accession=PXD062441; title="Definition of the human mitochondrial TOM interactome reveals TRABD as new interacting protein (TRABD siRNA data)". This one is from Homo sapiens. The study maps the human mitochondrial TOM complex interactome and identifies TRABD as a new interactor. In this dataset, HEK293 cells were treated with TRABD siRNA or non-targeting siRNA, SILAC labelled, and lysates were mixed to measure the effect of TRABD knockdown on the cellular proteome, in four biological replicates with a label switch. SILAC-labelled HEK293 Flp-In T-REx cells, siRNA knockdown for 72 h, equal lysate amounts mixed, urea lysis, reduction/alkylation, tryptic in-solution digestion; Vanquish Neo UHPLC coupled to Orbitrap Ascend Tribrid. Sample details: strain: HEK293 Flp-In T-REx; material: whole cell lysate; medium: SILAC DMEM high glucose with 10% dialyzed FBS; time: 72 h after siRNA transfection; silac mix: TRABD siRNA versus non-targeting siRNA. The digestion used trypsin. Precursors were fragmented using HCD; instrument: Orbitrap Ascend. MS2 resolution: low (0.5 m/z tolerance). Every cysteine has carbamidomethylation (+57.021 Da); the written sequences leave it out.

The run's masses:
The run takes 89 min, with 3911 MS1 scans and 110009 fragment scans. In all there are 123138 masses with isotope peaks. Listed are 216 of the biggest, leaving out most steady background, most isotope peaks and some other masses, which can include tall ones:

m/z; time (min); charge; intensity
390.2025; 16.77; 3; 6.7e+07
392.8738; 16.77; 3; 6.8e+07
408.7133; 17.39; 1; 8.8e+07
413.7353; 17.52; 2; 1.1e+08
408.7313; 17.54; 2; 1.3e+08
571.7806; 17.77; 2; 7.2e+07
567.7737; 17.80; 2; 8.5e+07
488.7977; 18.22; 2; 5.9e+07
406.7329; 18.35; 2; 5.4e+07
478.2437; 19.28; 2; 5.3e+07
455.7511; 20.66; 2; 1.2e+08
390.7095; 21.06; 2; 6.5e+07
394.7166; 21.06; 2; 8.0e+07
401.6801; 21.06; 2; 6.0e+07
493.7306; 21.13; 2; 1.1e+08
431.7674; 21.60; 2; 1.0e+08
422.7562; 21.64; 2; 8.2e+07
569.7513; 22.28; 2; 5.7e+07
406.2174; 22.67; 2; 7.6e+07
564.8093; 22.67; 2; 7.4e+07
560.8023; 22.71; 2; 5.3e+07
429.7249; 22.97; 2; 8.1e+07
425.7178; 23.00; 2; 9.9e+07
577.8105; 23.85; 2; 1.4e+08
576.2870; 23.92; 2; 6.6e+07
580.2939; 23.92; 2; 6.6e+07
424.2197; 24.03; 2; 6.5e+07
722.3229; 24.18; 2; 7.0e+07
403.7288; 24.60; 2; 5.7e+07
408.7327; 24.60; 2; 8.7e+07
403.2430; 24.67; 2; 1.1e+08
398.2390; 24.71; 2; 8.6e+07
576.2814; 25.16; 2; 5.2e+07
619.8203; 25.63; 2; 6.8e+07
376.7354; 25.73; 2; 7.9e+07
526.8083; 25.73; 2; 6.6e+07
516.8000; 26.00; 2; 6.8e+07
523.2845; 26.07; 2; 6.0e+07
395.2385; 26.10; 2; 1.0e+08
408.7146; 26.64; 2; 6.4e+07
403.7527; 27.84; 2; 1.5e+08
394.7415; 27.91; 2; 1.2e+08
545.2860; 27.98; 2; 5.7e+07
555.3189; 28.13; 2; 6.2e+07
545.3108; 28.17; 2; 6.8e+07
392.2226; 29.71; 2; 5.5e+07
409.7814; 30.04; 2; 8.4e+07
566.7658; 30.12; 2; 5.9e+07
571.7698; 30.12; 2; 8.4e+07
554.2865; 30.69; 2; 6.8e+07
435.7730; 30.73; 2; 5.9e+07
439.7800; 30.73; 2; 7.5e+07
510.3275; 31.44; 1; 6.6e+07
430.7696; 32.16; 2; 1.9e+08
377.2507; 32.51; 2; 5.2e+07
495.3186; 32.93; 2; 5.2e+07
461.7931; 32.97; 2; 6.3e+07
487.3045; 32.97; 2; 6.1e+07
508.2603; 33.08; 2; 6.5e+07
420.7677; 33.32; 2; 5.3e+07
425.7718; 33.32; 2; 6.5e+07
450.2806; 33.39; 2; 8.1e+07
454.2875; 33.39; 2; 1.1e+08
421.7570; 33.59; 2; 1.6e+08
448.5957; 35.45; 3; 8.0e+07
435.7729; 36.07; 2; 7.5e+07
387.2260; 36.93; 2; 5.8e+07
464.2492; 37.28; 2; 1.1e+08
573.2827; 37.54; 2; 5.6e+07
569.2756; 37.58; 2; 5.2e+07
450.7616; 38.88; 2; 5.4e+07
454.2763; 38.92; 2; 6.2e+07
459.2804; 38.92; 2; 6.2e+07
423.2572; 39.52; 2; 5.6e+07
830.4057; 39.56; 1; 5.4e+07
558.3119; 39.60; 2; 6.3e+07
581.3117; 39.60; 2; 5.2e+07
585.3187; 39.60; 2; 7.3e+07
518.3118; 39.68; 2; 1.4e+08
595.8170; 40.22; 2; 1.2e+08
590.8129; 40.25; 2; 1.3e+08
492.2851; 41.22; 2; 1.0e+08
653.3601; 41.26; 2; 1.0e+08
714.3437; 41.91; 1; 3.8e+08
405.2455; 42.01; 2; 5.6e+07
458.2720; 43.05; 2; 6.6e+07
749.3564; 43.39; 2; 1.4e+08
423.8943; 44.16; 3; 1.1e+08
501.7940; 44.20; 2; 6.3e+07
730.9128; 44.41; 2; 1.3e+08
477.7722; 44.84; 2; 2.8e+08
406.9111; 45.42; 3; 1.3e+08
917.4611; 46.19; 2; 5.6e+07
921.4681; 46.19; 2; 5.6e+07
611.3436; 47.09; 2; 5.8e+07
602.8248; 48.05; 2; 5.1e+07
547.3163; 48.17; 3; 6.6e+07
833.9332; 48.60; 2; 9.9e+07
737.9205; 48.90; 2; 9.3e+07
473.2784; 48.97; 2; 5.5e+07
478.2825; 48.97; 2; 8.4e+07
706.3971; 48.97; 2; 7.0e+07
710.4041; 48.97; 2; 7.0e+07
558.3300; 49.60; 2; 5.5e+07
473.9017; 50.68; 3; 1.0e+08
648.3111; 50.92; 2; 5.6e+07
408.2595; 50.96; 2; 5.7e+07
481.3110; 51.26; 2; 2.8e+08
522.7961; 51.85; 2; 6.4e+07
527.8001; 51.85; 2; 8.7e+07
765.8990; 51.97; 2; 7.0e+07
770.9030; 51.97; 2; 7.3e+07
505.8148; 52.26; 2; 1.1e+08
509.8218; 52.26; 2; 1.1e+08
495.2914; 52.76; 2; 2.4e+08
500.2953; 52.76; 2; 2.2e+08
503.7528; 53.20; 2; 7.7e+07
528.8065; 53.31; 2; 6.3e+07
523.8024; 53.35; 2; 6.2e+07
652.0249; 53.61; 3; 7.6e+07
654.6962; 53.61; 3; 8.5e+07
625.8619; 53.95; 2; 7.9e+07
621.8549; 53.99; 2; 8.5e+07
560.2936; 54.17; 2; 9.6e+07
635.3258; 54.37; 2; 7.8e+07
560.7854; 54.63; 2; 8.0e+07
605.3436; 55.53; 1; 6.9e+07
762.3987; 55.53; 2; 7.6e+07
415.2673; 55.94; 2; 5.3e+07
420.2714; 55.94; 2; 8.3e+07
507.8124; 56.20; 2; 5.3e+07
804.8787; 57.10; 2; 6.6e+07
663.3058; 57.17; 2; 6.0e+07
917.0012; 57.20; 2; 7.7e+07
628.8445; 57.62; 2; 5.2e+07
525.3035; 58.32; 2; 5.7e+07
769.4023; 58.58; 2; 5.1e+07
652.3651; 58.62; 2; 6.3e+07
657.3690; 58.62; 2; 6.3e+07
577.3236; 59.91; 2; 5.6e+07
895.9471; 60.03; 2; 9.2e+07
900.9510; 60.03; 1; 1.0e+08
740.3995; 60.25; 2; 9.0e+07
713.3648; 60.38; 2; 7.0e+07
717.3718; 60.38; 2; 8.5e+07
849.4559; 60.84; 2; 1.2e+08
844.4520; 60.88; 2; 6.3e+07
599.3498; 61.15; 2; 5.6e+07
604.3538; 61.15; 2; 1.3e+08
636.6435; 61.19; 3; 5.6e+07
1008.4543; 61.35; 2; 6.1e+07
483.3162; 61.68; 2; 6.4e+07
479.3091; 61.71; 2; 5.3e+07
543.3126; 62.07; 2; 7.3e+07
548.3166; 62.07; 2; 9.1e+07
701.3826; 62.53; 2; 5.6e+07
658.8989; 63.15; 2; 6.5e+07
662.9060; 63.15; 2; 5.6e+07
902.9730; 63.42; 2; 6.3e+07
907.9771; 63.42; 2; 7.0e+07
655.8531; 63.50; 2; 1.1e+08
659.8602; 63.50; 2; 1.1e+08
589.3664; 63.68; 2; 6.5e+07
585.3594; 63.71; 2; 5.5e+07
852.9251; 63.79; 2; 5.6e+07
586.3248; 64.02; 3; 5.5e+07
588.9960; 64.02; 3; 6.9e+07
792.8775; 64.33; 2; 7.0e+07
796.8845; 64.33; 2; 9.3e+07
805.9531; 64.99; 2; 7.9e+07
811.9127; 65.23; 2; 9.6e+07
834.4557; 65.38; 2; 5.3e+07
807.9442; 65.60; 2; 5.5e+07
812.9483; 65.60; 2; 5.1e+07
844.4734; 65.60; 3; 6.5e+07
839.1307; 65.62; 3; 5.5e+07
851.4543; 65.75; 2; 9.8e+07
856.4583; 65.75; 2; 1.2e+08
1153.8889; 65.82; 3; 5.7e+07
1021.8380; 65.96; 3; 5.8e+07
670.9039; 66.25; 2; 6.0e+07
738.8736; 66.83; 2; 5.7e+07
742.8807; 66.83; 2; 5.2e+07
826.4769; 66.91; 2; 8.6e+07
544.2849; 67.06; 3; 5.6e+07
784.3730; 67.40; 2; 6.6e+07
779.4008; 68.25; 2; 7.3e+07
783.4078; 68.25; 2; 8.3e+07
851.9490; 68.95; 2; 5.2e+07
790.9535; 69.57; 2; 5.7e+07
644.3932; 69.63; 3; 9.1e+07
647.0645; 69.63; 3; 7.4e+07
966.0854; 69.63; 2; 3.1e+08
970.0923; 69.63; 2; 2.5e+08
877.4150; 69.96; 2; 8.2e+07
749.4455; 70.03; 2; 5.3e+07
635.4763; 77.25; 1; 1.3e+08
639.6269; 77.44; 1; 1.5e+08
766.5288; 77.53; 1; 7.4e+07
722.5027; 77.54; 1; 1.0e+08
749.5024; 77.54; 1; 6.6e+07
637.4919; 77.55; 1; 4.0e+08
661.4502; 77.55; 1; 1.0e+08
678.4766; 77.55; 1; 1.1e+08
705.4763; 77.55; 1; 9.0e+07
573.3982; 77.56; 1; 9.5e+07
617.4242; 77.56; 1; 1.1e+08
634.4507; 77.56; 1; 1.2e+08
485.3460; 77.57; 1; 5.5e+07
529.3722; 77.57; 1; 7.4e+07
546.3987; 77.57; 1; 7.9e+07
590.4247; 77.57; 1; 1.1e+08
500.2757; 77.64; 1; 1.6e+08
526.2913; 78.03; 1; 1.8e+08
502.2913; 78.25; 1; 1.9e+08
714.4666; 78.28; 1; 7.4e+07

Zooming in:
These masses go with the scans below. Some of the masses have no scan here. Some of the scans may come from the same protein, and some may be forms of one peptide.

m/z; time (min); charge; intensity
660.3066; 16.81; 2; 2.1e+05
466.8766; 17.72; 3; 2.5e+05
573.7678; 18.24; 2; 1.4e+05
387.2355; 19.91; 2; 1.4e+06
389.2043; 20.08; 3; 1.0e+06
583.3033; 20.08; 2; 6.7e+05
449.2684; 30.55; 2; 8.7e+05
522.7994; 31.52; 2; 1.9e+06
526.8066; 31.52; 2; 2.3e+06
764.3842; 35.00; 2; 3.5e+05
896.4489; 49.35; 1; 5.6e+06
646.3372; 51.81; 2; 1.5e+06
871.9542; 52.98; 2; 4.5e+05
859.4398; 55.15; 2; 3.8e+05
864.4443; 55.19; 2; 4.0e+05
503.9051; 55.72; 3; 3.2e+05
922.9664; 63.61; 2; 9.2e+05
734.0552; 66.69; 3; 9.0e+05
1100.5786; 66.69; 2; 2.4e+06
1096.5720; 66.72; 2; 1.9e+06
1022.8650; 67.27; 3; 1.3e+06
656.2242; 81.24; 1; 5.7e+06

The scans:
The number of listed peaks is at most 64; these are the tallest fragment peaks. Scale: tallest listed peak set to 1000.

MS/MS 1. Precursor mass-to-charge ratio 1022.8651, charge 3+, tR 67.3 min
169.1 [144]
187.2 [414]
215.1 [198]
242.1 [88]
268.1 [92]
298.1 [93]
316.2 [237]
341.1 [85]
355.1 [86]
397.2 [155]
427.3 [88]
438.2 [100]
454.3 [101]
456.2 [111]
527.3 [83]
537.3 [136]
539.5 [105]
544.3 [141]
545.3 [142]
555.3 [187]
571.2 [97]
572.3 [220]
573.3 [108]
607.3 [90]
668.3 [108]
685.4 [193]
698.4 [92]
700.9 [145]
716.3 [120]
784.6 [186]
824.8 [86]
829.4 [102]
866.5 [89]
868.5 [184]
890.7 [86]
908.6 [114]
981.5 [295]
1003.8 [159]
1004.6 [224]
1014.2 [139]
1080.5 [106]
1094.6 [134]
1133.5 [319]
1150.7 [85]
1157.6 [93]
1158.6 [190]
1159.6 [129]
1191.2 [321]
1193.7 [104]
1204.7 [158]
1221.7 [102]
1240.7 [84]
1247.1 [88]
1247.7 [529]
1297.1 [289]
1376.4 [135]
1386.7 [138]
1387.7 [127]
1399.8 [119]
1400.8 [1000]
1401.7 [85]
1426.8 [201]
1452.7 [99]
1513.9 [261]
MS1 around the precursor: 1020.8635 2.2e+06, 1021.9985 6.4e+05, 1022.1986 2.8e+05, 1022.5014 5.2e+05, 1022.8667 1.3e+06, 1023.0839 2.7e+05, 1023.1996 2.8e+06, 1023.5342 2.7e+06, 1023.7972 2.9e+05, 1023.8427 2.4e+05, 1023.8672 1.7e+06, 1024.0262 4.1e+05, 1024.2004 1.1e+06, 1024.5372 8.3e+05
Plausible peptides:
1) TLTGTVIDSGDGVTHVIPVAEGYVIGSCIK[Label:13C(6)15N(2)] (confidence 0.90)
Assignments:
mz,ion
1400.8,y13+
1247.7,y24++
187.2,a2+
1191.2,y23++
1133.5,y10+ or y22++
1297.1,y25++
1513.9,y14+
316.2,b3+
1004.6,y9+
572.3,y5+
1426.8,y28++
215.1,b2+
685.4,y6+
555.3,b6-H2O+ or y5-NH3+
784.6,y7+
1204.7,y11+
700.9,y13++
1376.4,y27++
456.2,b5-H2O+
668.3,b7-H2O+ or y6-NH3+
298.1,b3-H2O+
268.1,y2+
866.5,y16-H2O++
1401.7,y13+ iso1

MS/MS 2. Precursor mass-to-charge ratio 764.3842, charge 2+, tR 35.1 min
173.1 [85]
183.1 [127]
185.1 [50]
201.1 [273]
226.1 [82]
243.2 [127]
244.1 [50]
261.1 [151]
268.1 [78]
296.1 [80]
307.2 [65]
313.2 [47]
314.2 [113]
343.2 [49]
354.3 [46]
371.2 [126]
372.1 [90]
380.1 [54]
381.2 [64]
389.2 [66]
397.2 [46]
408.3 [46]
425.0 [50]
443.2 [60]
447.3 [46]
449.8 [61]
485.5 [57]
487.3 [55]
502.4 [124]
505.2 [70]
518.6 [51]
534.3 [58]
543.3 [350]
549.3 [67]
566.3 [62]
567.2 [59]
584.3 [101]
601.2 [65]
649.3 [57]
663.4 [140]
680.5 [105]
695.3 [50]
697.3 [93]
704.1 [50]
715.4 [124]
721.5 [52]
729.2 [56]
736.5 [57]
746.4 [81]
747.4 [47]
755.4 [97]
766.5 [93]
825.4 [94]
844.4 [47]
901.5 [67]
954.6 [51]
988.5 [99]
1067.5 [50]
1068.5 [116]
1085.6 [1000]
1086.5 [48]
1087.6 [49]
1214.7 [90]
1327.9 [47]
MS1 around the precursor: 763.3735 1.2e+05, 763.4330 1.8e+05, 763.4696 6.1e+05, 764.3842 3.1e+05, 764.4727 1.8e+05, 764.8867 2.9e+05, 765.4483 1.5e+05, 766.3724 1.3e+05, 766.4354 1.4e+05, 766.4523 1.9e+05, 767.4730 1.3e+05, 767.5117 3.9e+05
Plausible peptides:
1) EALEPSGENVIQNK (confidence 0.99)
Assignments:
mz,ion
1085.6,y10+
543.3,y10++
201.1,b2+
261.1,y2+
243.2,y2-H2O+
183.1,b2-H2O+
371.2,y3-H2O+
715.4,y6+
502.4,y4+
1068.5,y10-NH3+
314.2,b3+
988.5,y9+
755.4,precursor-H2O++
697.3,y6-H2O+
1214.7,y11+
173.1,a2+
296.1,b3-H2O+
901.5,y8+
389.2,y3+
443.2,b4+
1067.5,y10-H2O+
1086.5,y10+ iso1
844.4,y7+

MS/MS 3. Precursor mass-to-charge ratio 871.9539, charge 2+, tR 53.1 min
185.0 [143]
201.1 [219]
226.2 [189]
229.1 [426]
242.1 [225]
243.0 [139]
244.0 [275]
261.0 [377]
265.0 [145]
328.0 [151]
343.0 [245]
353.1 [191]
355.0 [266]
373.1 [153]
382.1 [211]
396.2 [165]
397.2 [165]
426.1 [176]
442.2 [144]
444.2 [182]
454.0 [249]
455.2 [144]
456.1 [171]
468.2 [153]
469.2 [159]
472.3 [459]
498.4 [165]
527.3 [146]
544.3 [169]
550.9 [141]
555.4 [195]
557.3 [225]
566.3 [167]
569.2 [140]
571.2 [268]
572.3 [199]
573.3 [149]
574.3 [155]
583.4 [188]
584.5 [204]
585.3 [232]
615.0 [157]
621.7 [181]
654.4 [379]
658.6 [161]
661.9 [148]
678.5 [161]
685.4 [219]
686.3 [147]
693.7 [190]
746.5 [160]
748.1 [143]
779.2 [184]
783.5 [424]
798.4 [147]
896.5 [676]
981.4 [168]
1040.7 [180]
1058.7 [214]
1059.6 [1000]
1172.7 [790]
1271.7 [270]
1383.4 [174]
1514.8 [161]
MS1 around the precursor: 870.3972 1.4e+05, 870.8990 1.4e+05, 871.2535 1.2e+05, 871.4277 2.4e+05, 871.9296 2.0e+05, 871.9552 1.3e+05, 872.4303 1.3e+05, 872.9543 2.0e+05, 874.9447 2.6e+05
Plausible peptides:
1) VEAGDVIYIEANSGAVK[Label:13C(6)15N(2)] (confidence 0.99)
Assignments:
mz,ion
1059.6,y10+
1172.7,y11+
896.5,y9+
472.3,b5+
229.1,b2+
783.5,y8+
654.4,y7+
1271.7,y12+
571.2,b6+
201.1,a2+
382.1,y4+
583.4,y6+
444.2,a5+
566.3,y6-NH3+
1514.8,y15+
469.2,y5+

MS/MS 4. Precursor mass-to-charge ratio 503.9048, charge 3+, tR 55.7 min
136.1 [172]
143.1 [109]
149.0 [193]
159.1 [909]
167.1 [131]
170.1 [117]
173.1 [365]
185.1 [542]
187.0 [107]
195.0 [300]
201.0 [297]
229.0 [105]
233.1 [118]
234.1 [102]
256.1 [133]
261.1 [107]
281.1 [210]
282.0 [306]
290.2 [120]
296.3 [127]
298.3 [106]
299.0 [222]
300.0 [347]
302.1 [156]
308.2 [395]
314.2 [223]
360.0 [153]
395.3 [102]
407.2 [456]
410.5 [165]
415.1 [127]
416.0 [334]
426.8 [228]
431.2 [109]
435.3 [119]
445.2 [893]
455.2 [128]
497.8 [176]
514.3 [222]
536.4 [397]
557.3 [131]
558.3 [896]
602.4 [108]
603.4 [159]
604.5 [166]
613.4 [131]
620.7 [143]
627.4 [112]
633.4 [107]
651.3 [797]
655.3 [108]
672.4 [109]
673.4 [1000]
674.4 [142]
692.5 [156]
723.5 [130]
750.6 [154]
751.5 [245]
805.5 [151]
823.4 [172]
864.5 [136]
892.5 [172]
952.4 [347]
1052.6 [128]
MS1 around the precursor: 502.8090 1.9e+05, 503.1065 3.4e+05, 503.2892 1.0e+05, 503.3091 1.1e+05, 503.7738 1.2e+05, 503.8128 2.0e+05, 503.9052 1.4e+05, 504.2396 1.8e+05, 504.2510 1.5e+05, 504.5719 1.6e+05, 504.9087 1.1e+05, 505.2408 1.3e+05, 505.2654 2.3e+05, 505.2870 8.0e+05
Plausible peptides:
1) HGIVEDWDLMER[Label:13C(6)15N(4)] (confidence 0.99)
Assignments:
mz,ion
673.4,y5+
159.1,W immonium
558.3,y4+
445.2,y3+
651.3,b6+
185.1,y1+
407.2,b4+
536.4,b5+
308.2,b3+
952.4,b8+
195.0,b2+
314.2,y2+
674.4,y5+ iso1
167.1,a2+ or y1-H2O+
290.2,b3-H2O+
655.3,y5-H2O+

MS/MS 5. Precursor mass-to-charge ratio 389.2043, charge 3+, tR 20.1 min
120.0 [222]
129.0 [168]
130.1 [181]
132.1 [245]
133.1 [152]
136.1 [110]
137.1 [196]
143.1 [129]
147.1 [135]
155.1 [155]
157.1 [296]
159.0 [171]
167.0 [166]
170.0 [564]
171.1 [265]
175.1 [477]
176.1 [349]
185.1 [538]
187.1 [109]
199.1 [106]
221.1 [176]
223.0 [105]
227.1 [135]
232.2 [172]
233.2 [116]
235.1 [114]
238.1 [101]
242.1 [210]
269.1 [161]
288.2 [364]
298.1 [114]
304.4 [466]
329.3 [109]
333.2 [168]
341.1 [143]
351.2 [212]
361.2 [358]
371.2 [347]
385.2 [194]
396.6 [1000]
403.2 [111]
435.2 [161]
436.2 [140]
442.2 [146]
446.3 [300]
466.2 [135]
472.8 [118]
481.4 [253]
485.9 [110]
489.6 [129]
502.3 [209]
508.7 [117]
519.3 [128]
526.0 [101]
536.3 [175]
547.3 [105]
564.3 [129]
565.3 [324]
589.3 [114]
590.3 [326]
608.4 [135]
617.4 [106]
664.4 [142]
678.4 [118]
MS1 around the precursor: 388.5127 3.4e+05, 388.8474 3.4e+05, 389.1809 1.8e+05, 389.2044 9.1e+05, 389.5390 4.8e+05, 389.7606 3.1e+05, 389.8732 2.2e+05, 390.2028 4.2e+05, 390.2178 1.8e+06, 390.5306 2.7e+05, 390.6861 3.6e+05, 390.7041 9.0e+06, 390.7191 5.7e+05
Plausible peptides:
1) NCVAIAADR[Label:13C(6)15N(4)]R[Label:13C(6)15N(4)] (confidence 0.99)
Assignments:
mz,ion
396.6,y7++
185.1,y1+
304.4,y5++
361.2,y6++
446.3,y8++
351.2,y2+
608.4,y5+
466.2,y3+

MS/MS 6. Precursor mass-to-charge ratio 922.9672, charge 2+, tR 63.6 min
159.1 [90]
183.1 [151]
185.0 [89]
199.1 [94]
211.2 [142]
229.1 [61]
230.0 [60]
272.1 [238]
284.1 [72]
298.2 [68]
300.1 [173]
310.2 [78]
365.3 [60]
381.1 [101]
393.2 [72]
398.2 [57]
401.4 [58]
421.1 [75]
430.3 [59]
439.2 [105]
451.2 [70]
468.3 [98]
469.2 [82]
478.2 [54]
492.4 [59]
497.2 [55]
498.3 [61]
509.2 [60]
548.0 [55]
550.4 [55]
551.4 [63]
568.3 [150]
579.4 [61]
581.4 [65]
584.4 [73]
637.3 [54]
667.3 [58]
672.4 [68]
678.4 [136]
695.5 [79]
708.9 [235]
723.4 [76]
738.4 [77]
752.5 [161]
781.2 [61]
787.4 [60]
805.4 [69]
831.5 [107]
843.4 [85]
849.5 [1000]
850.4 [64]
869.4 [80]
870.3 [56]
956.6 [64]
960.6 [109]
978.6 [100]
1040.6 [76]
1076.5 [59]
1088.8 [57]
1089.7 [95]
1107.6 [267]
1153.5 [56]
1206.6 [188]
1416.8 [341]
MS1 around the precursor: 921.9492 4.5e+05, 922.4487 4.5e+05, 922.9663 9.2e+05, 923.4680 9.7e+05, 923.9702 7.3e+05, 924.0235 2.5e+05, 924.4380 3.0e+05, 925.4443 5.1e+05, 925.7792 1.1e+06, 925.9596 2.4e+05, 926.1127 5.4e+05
Plausible peptides:
1) LWEPLVEEPPADQWK[Label:13C(6)15N(2)] (confidence 0.99)
Assignments:
mz,ion
849.5,y7+
1416.8,y12+
1107.6,y9+
272.1,a2+
708.9,y12++
1206.6,y10+
300.1,b2+
752.5,y6+
960.6,y8-H2O+
831.5,y7-H2O+
978.6,y8+ or b8-H2O+
1089.7,y9-H2O+
159.1,W immonium
738.4,b6+
584.4,y4+
451.2,y3-H2O+
850.4,y7+ iso1
498.3,a4+
401.4,a3+
637.3,y5-H2O+

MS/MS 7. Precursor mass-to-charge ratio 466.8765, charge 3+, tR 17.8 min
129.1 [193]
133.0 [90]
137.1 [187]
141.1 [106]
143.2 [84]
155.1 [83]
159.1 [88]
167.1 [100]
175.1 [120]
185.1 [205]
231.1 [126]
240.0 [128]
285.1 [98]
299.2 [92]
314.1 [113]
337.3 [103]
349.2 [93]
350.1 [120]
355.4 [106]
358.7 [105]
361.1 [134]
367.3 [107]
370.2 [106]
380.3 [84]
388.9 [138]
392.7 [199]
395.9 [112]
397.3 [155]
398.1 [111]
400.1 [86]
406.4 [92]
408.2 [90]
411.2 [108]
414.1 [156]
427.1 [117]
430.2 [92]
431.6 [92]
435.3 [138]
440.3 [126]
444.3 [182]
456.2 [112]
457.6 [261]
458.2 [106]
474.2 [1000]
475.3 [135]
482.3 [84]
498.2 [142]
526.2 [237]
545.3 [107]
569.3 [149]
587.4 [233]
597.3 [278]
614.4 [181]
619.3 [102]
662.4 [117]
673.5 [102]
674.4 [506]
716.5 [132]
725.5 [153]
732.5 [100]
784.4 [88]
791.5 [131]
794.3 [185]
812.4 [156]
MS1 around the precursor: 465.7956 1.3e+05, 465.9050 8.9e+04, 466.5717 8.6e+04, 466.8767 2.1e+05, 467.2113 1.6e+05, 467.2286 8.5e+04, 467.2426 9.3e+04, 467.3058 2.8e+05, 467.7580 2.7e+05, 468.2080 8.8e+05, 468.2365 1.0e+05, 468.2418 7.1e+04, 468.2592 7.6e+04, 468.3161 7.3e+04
Plausible peptides:
1) DDR[Label:13C(6)15N(4)]EAQSICER[Label:13C(6)15N(4)] (confidence 0.99)
Assignments:
mz,ion
474.2,y3+
674.4,y5+
597.3,b5+
526.2,b4+
587.4,y4+
185.1,y1+
812.4,b7+
397.3,b3+
725.5,b6+
475.3,y3+ iso1
231.1,b2+
314.1,y2+
299.2,b5++

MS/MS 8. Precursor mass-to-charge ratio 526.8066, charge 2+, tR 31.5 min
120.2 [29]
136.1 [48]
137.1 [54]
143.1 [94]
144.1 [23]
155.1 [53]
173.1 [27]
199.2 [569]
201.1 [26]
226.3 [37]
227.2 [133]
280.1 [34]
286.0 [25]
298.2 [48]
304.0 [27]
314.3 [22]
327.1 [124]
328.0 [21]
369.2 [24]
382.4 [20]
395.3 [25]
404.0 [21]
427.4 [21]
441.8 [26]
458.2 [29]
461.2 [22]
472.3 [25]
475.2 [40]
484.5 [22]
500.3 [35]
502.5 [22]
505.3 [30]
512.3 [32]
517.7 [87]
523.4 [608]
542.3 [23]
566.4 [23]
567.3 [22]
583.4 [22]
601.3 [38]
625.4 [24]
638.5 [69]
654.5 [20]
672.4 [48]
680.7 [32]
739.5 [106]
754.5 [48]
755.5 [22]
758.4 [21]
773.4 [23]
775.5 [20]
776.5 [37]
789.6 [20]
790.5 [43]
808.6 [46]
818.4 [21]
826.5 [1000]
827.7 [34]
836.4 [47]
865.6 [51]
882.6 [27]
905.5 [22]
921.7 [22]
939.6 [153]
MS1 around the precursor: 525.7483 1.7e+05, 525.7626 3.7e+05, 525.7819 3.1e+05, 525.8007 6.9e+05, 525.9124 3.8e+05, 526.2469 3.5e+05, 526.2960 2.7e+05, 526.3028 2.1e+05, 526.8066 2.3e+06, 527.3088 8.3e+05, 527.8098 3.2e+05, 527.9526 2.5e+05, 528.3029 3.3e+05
Plausible peptides:
1) LLSTDPVTAK[Label:13C(6)15N(2)] (confidence 0.99)
Assignments:
mz,ion
826.5,y8+
523.4,y5+
199.2,a2+
939.6,y9+
227.2,b2+
327.1,y3+
739.5,y7+
517.7,precursor-H2O++
638.5,y6+
226.3,y2+
827.7,y8+ iso1
512.3,b5-H2O+
505.3,y5-H2O+
314.3,b3+
921.7,y9-H2O+

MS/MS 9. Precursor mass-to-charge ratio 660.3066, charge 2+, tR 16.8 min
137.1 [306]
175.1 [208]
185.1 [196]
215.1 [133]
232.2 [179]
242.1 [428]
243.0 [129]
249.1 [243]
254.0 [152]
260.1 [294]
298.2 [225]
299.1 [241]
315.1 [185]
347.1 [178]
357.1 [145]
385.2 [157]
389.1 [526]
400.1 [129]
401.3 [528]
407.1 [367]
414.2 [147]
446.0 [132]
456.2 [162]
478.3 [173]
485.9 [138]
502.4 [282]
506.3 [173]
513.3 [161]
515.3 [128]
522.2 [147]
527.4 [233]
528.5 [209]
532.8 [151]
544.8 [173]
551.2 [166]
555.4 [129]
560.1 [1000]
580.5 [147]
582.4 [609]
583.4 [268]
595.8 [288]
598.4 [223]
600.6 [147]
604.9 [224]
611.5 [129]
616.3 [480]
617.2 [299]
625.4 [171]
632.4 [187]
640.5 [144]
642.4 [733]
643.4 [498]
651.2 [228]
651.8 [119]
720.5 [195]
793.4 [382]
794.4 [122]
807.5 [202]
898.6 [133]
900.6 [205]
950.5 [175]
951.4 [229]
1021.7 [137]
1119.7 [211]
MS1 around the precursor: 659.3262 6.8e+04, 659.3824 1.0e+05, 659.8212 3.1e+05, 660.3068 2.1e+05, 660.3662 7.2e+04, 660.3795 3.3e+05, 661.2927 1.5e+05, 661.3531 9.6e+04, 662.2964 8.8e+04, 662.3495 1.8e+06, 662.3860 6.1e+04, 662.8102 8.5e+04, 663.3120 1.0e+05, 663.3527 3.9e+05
Plausible peptides:
1) EFNK[Label:13C(6)15N(2)]YDTDGSK[Label:13C(6)15N(2)] (confidence 0.99)
Assignments:
mz,ion
242.1,y2+
793.4,y7+
137.1,y1-H2O+
595.8,y10++
249.1,a2+
299.1,y3+
527.4,b4+
651.2,precursor-H2O++
414.2,y4+
515.3,y5+
794.4,y7+ iso1

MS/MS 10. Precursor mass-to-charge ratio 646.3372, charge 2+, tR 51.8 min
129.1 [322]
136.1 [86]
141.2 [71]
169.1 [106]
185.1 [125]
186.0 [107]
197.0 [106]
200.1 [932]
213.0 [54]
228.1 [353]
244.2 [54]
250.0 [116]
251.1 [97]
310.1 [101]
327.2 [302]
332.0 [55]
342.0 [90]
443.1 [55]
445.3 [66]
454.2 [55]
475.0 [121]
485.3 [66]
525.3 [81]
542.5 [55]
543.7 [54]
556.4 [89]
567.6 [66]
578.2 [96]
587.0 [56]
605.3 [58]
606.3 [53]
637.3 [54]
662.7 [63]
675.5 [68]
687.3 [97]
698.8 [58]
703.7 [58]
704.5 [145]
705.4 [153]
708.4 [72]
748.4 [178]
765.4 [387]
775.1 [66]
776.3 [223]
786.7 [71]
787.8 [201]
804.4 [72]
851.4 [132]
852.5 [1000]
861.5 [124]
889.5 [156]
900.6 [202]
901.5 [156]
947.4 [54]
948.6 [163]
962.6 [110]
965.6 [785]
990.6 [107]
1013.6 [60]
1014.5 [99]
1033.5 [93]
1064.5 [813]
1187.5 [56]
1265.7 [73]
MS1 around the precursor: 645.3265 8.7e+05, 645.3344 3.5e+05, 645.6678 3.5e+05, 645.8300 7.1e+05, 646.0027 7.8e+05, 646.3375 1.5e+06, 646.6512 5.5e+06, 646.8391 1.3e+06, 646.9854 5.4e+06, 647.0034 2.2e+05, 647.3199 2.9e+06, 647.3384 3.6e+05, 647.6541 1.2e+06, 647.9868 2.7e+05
Plausible peptides:
1) NIVLSGGSTMFR[Label:13C(6)15N(4)] (confidence 0.99)
Assignments:
mz,ion
852.5,y8+
200.1,a2+
1064.5,y10+
965.6,y9+
765.4,y7+
228.1,b2+
327.2,b3+
748.4,y7-NH3+
185.1,y1+
310.1,b3-NH3+
708.4,y6+
445.3,y3-H2O+
637.3,precursor-H2O++
947.4,y9-H2O+

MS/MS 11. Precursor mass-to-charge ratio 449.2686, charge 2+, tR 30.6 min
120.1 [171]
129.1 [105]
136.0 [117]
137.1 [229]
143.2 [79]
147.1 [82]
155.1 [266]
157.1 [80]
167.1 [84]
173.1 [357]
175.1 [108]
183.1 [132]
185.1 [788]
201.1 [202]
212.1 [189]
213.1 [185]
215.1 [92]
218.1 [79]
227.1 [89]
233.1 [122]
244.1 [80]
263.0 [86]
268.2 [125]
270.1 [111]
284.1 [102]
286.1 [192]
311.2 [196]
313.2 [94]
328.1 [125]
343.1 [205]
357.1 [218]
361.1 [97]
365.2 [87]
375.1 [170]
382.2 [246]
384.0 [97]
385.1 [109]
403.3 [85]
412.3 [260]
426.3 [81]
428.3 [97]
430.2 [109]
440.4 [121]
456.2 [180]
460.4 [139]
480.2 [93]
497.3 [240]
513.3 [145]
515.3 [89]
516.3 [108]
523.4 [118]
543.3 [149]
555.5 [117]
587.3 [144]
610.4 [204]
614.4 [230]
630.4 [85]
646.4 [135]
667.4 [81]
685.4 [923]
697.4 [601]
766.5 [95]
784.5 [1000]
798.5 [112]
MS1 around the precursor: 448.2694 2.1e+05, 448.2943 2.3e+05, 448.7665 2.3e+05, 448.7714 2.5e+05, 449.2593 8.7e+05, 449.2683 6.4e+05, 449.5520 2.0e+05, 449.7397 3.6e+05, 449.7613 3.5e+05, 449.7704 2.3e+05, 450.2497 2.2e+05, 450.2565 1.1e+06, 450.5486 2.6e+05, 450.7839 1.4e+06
Plausible peptides:
1) VIAAMTVGK[Label:13C(6)15N(2)] (confidence 0.99)
Assignments:
mz,ion
685.4,y7+
185.1,a2+
155.1,y1+
412.3,y4+
614.4,y6+
137.1,y1-H2O+
311.2,y3+
212.1,y2+
543.3,y5+
587.3,b6+
440.4,precursor-H2O++
798.5,y8+
284.1,b3+

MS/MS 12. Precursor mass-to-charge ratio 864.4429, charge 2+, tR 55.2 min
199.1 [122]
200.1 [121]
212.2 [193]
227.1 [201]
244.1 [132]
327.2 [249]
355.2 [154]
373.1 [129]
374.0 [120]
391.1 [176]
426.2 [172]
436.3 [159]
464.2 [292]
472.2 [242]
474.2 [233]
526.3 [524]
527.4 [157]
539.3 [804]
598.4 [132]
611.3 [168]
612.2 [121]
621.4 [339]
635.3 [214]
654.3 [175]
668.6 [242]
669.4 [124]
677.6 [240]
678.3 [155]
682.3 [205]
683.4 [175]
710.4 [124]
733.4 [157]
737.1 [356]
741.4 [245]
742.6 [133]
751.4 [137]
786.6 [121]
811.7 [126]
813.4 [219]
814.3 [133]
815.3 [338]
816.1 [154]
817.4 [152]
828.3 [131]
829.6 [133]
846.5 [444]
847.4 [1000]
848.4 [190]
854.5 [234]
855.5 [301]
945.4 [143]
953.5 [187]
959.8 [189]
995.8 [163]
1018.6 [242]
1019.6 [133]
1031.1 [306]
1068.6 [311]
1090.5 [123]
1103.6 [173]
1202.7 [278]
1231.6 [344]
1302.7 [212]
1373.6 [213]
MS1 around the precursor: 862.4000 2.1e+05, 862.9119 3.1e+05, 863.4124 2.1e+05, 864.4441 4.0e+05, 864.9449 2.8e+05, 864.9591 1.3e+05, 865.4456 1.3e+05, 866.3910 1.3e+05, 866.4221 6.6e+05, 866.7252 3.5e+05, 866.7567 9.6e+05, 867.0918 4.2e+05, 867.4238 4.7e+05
Plausible peptides:
1) LIQAAYDVLSDPQER[Label:13C(6)15N(4)] (confidence 0.99)
Assignments:
mz,ion
539.3,y4+
1231.6,y10+
1068.6,y9+
855.5,precursor-H2O++
741.4,y6+
854.5,y7+
1373.6,y12+
1302.7,y11+
953.5,y8+
654.3,y5+
426.2,b4+
355.2,b3+
751.4,y13++
742.6,y6+ iso1

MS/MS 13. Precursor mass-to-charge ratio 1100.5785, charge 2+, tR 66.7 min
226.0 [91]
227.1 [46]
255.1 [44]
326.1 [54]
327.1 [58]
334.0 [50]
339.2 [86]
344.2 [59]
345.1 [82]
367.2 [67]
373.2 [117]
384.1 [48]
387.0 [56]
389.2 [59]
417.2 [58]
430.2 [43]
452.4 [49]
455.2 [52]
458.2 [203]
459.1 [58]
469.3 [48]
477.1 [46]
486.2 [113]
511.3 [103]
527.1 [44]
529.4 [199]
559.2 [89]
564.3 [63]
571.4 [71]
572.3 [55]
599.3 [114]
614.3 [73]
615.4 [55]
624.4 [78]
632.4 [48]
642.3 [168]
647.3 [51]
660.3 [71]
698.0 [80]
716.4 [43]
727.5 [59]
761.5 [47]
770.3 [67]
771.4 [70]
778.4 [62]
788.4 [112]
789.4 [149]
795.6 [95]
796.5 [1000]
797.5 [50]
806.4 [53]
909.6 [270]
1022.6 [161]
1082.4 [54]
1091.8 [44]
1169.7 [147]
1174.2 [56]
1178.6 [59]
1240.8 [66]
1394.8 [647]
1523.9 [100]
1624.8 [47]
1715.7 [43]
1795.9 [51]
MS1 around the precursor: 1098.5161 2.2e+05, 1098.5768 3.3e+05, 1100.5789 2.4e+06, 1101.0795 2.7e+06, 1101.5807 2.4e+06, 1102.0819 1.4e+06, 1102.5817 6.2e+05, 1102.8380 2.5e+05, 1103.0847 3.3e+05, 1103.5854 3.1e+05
Plausible peptides:
1) LGYAGNTEPQFIIPSCIAIK[Label:13C(6)15N(2)] (confidence 0.99)
Assignments:
mz,ion
796.5,y7+
1394.8,y12+
909.6,y8+
1022.6,y9+
789.4,b8-NH3+
1169.7,y10+
788.4,b8-H2O+
1523.9,y13+
559.2,b6-NH3+
339.2,y3+
698.0,y12++
660.3,b7-NH3+
1178.6,b11+
806.4,b8+
1795.9,y16+
797.5,y7+ iso1
452.4,y4+
1624.8,y14+
1091.8,precursor-H2O++

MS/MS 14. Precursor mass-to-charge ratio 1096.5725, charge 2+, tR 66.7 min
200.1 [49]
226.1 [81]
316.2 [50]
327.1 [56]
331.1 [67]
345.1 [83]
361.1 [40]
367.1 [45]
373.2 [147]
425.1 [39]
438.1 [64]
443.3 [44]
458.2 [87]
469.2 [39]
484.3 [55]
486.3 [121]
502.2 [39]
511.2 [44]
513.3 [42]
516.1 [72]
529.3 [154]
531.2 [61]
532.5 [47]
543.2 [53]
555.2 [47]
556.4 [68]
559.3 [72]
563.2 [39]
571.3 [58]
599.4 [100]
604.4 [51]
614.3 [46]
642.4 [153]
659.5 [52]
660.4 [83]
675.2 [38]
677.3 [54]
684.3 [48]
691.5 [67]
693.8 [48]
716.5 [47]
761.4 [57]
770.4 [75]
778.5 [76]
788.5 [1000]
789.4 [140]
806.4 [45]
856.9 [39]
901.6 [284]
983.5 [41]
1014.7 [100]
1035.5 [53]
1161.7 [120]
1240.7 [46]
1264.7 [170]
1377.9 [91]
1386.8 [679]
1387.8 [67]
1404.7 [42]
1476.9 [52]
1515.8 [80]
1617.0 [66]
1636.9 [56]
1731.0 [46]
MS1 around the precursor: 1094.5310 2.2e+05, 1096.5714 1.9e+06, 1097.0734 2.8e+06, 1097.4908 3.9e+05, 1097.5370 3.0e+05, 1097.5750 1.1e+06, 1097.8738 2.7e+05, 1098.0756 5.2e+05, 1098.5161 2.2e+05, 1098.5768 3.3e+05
Relative to scan 13, this peptide measures about 8.01 Da lighter. The peaks in common include scan 13's b8+. Moved by the same mass: that scan's y3+ to 331.1, y7+ to 788.5, y8+ to 901.6, y9+ to 1014.7, y10+ to 1161.7.
Plausible peptides:
1) LGYAGNTEPQFIIPSCIAIK (confidence 0.99)
Assignments:
mz,ion
788.5,y7+
1386.8,y12+
901.6,y8+
1161.7,y10+
1014.7,y9+
660.4,b7-NH3+
1515.8,y13+
778.5,a8+
770.4,y7-H2O+
559.3,b6-NH3+
691.5,y6+
331.1,y3+
1617.0,y14+
677.3,b7+
604.4,y5+
316.2,b3-H2O+
1731.0,y15+
806.4,b8+
1404.7,b13+

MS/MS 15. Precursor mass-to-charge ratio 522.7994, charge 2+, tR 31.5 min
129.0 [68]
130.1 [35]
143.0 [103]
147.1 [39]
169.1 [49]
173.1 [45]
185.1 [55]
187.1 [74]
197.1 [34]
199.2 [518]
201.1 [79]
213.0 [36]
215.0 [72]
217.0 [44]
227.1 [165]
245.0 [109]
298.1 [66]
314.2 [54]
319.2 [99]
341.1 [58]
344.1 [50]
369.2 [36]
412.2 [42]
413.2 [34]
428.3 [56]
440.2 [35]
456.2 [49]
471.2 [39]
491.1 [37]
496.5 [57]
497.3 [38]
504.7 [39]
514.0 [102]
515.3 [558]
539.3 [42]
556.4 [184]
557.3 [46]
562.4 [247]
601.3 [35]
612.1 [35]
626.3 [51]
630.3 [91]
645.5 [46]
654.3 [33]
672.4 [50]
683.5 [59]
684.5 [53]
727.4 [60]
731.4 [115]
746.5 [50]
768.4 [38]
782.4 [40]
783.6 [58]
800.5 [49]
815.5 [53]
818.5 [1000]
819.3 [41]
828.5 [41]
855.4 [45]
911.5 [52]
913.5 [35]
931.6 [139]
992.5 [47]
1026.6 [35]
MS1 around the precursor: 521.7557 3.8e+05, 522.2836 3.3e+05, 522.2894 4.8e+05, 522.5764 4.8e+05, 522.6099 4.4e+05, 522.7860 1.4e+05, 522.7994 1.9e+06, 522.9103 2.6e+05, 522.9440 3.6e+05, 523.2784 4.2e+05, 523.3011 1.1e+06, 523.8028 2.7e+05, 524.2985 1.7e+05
Against scan 8, the neutral mass is about 8.01 Da lighter. Shared peaks include scan 8's b2+ and b3+. Shifted by that mass: scan 8's y3+ to 319.2, y5+ to 515.3, y6+ to 630.3, y7+ to 731.4, y8+ to 818.5.
Plausible peptides:
1) LLSTDPVTAK (confidence 0.99)
Assignments:
mz,ion
818.5,y8+
515.3,y5+
199.2,a2+
227.1,b2+
931.6,y9+
731.4,y7+
514.0,precursor-H2O++
319.2,y3+
630.3,y6+
314.2,b3+
819.3,y8+ iso1
147.1,y1+
913.5,y9-H2O+

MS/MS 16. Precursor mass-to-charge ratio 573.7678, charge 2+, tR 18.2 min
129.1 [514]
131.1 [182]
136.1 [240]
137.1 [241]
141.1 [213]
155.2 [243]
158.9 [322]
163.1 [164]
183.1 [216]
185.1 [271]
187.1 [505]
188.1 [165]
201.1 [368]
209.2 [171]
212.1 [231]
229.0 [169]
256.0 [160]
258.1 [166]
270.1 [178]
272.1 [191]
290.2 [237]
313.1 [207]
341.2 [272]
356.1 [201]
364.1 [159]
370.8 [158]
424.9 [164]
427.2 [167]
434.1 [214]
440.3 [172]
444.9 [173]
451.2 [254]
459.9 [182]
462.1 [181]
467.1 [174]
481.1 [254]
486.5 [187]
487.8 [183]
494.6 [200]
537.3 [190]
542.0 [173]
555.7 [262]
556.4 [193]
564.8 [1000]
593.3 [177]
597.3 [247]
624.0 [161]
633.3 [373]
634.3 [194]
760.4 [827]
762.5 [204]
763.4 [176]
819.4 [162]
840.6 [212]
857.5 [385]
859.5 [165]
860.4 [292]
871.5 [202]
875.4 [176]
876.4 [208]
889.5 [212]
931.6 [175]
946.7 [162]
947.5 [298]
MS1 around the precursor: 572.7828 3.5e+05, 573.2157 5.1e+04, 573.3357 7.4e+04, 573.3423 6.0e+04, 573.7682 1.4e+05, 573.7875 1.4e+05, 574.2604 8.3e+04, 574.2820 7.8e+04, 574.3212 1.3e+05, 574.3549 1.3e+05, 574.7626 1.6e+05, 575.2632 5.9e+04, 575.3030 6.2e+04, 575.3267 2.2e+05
Plausible peptides:
1) ADAEYYAAHK[Label:13C(6)15N(2)] (confidence 0.99)
Assignments:
mz,ion
564.8,precursor-H2O++
760.4,y6+
187.1,b2+
158.9,a2+
597.3,y5+
155.2,y1+
136.1,Y immonium
889.5,y7+
871.5,y7-H2O+
258.1,b3+

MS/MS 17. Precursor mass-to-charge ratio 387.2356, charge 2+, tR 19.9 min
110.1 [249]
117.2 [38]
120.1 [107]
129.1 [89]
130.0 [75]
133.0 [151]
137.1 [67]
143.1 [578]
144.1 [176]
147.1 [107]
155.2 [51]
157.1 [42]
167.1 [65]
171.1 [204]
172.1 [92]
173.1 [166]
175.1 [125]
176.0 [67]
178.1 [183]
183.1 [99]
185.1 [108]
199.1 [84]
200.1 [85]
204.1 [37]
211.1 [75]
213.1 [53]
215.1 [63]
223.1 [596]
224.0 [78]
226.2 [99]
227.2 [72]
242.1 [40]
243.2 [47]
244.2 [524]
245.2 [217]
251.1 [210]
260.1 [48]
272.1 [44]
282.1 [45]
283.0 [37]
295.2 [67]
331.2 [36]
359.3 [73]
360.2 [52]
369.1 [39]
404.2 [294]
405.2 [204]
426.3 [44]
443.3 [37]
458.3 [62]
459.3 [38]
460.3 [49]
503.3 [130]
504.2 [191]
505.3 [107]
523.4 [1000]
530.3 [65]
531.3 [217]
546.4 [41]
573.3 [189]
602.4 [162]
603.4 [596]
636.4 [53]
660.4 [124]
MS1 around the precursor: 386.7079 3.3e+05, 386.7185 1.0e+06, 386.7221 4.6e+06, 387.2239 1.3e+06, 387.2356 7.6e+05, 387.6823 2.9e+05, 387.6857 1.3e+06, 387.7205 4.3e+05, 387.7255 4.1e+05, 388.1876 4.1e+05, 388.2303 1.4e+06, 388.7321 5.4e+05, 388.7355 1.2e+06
Plausible peptides:
1) HIPIAGR[Label:13C(6)15N(4)] (confidence 0.90)
2) HLPLAGR[Label:13C(6)15N(4)] (confidence 0.05)
I/L variants: identical fragment masses.
Assignments, assuming the first:
mz,ion
523.4,y5+
223.1,a2+
251.1,b2+
185.1,y1+
167.1,y1-H2O+
636.4,y6+
426.3,y4+
242.1,y2+
443.3,b4-H2O+

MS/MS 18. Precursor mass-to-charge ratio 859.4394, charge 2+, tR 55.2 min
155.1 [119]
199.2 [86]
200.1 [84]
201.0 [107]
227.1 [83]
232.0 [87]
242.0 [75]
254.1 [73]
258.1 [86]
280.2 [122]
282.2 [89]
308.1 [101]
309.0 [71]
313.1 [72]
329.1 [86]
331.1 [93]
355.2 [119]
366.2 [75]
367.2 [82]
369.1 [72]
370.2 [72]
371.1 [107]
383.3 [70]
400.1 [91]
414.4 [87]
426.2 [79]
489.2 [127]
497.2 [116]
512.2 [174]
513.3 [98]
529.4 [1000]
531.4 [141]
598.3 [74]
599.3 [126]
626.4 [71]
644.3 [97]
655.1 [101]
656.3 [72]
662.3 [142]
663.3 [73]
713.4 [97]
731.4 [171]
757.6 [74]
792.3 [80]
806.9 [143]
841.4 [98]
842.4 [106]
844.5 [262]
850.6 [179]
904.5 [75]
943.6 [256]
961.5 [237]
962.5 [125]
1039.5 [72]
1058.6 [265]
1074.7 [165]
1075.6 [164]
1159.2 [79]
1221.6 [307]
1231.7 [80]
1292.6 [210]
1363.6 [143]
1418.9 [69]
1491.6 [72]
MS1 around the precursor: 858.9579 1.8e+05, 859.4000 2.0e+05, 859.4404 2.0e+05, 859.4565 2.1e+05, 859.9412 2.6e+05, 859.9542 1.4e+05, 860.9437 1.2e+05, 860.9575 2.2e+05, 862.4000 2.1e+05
Against scan 12, the neutral mass is about 10.01 Da lighter. Shared peaks include scan 12's b3+ and b4+. Moved by the same mass: that scan's y4+ to 529.4, y5+ to 644.3, y6+ to 731.4, y7+ to 844.5, y8+ to 943.6.
Plausible peptides:
1) LIQAAYDVLSDPQER (confidence 0.99)
Assignments:
mz,ion
529.4,y4+
1221.6,y10+
1058.6,y9+
844.5,y7+
943.6,y8+
1292.6,y11+
850.6,precursor-H2O++
512.2,y4-NH3+
731.4,y6+
1074.7,b10+
1363.6,y12+
355.2,b3+
644.3,y5+
713.4,y6-H2O+
199.2,a2+
227.1,b2+
426.2,b4+
757.6,b7-H2O+
626.4,y5-H2O+

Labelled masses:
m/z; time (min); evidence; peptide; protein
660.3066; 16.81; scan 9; EFNK[Label:13C(6)15N(2)]YDTDGSK[Label:13C(6)15N(2)]; ACTR3
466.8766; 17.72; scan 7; DDR[Label:13C(6)15N(4)]EAQSICER[Label:13C(6)15N(4)]; AP2B1 (or a close relative)
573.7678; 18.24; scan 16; ADAEYYAAHK[Label:13C(6)15N(2)]; ERLIN1
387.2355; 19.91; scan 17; HIPIAGR[Label:13C(6)15N(4)]; ACTR3 (or a close relative)
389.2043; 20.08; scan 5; NCVAIAADR[Label:13C(6)15N(4)]R[Label:13C(6)15N(4)]; PSMB3
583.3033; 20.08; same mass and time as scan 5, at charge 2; NCVAIAADR[Label:13C(6)15N(4)]R[Label:13C(6)15N(4)]; PSMB3
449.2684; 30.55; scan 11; VIAAMTVGK[Label:13C(6)15N(2)]; AP2B1
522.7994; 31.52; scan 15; LLSTDPVTAK; AP2B1
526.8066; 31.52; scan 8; LLSTDPVTAK[Label:13C(6)15N(2)]; AP2B1
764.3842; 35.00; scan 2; EALEPSGENVIQNK; ERLIN1
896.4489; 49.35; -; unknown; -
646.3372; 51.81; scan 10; NIVLSGGSTMFR[Label:13C(6)15N(4)]; ACTR3
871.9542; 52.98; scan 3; VEAGDVIYIEANSGAVK[Label:13C(6)15N(2)]; RUVBL1
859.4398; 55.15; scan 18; LIQAAYDVLSDPQER; DNAJC21
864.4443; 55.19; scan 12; LIQAAYDVLSDPQER[Label:13C(6)15N(4)]; DNAJC21
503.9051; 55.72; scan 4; HGIVEDWDLMER[Label:13C(6)15N(4)]; ACTR3
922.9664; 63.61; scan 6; LWEPLVEEPPADQWK[Label:13C(6)15N(2)]; NDUFA5
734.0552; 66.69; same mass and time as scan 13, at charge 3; LGYAGNTEPQFIIPSCIAIK[Label:13C(6)15N(2)]; ACTR3
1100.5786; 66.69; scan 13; LGYAGNTEPQFIIPSCIAIK[Label:13C(6)15N(2)]; ACTR3
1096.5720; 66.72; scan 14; LGYAGNTEPQFIIPSCIAIK; ACTR3
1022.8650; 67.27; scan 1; TLTGTVIDSGDGVTHVIPVAEGYVIGSCIK[Label:13C(6)15N(2)]; ACTR3
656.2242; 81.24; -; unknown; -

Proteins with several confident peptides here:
- Scans 1, 4, 9, 10, 13, 14 and 17: 6 peptides of Actin-related protein 3 (ACTR3, P61158). These scans cover residues 19-38, 80-91, 162-198, 241-251 and 318-329 of its 418 residues. 1 of the peptides could also come from a close relative.
- Scans 2 and 16: 2 peptides of Erlin-1 (ERLIN1, O75477). These scans cover residues 260-269 and 331-344 of its 348 residues.
- Scans 7, 8, 11 and 15: 3 peptides of AP-2 complex subunit beta (AP2B1, P63010). These scans cover residues 37-45, 233-243 and 529-538 of its 937 residues. 1 of the peptides could also come from a close relative.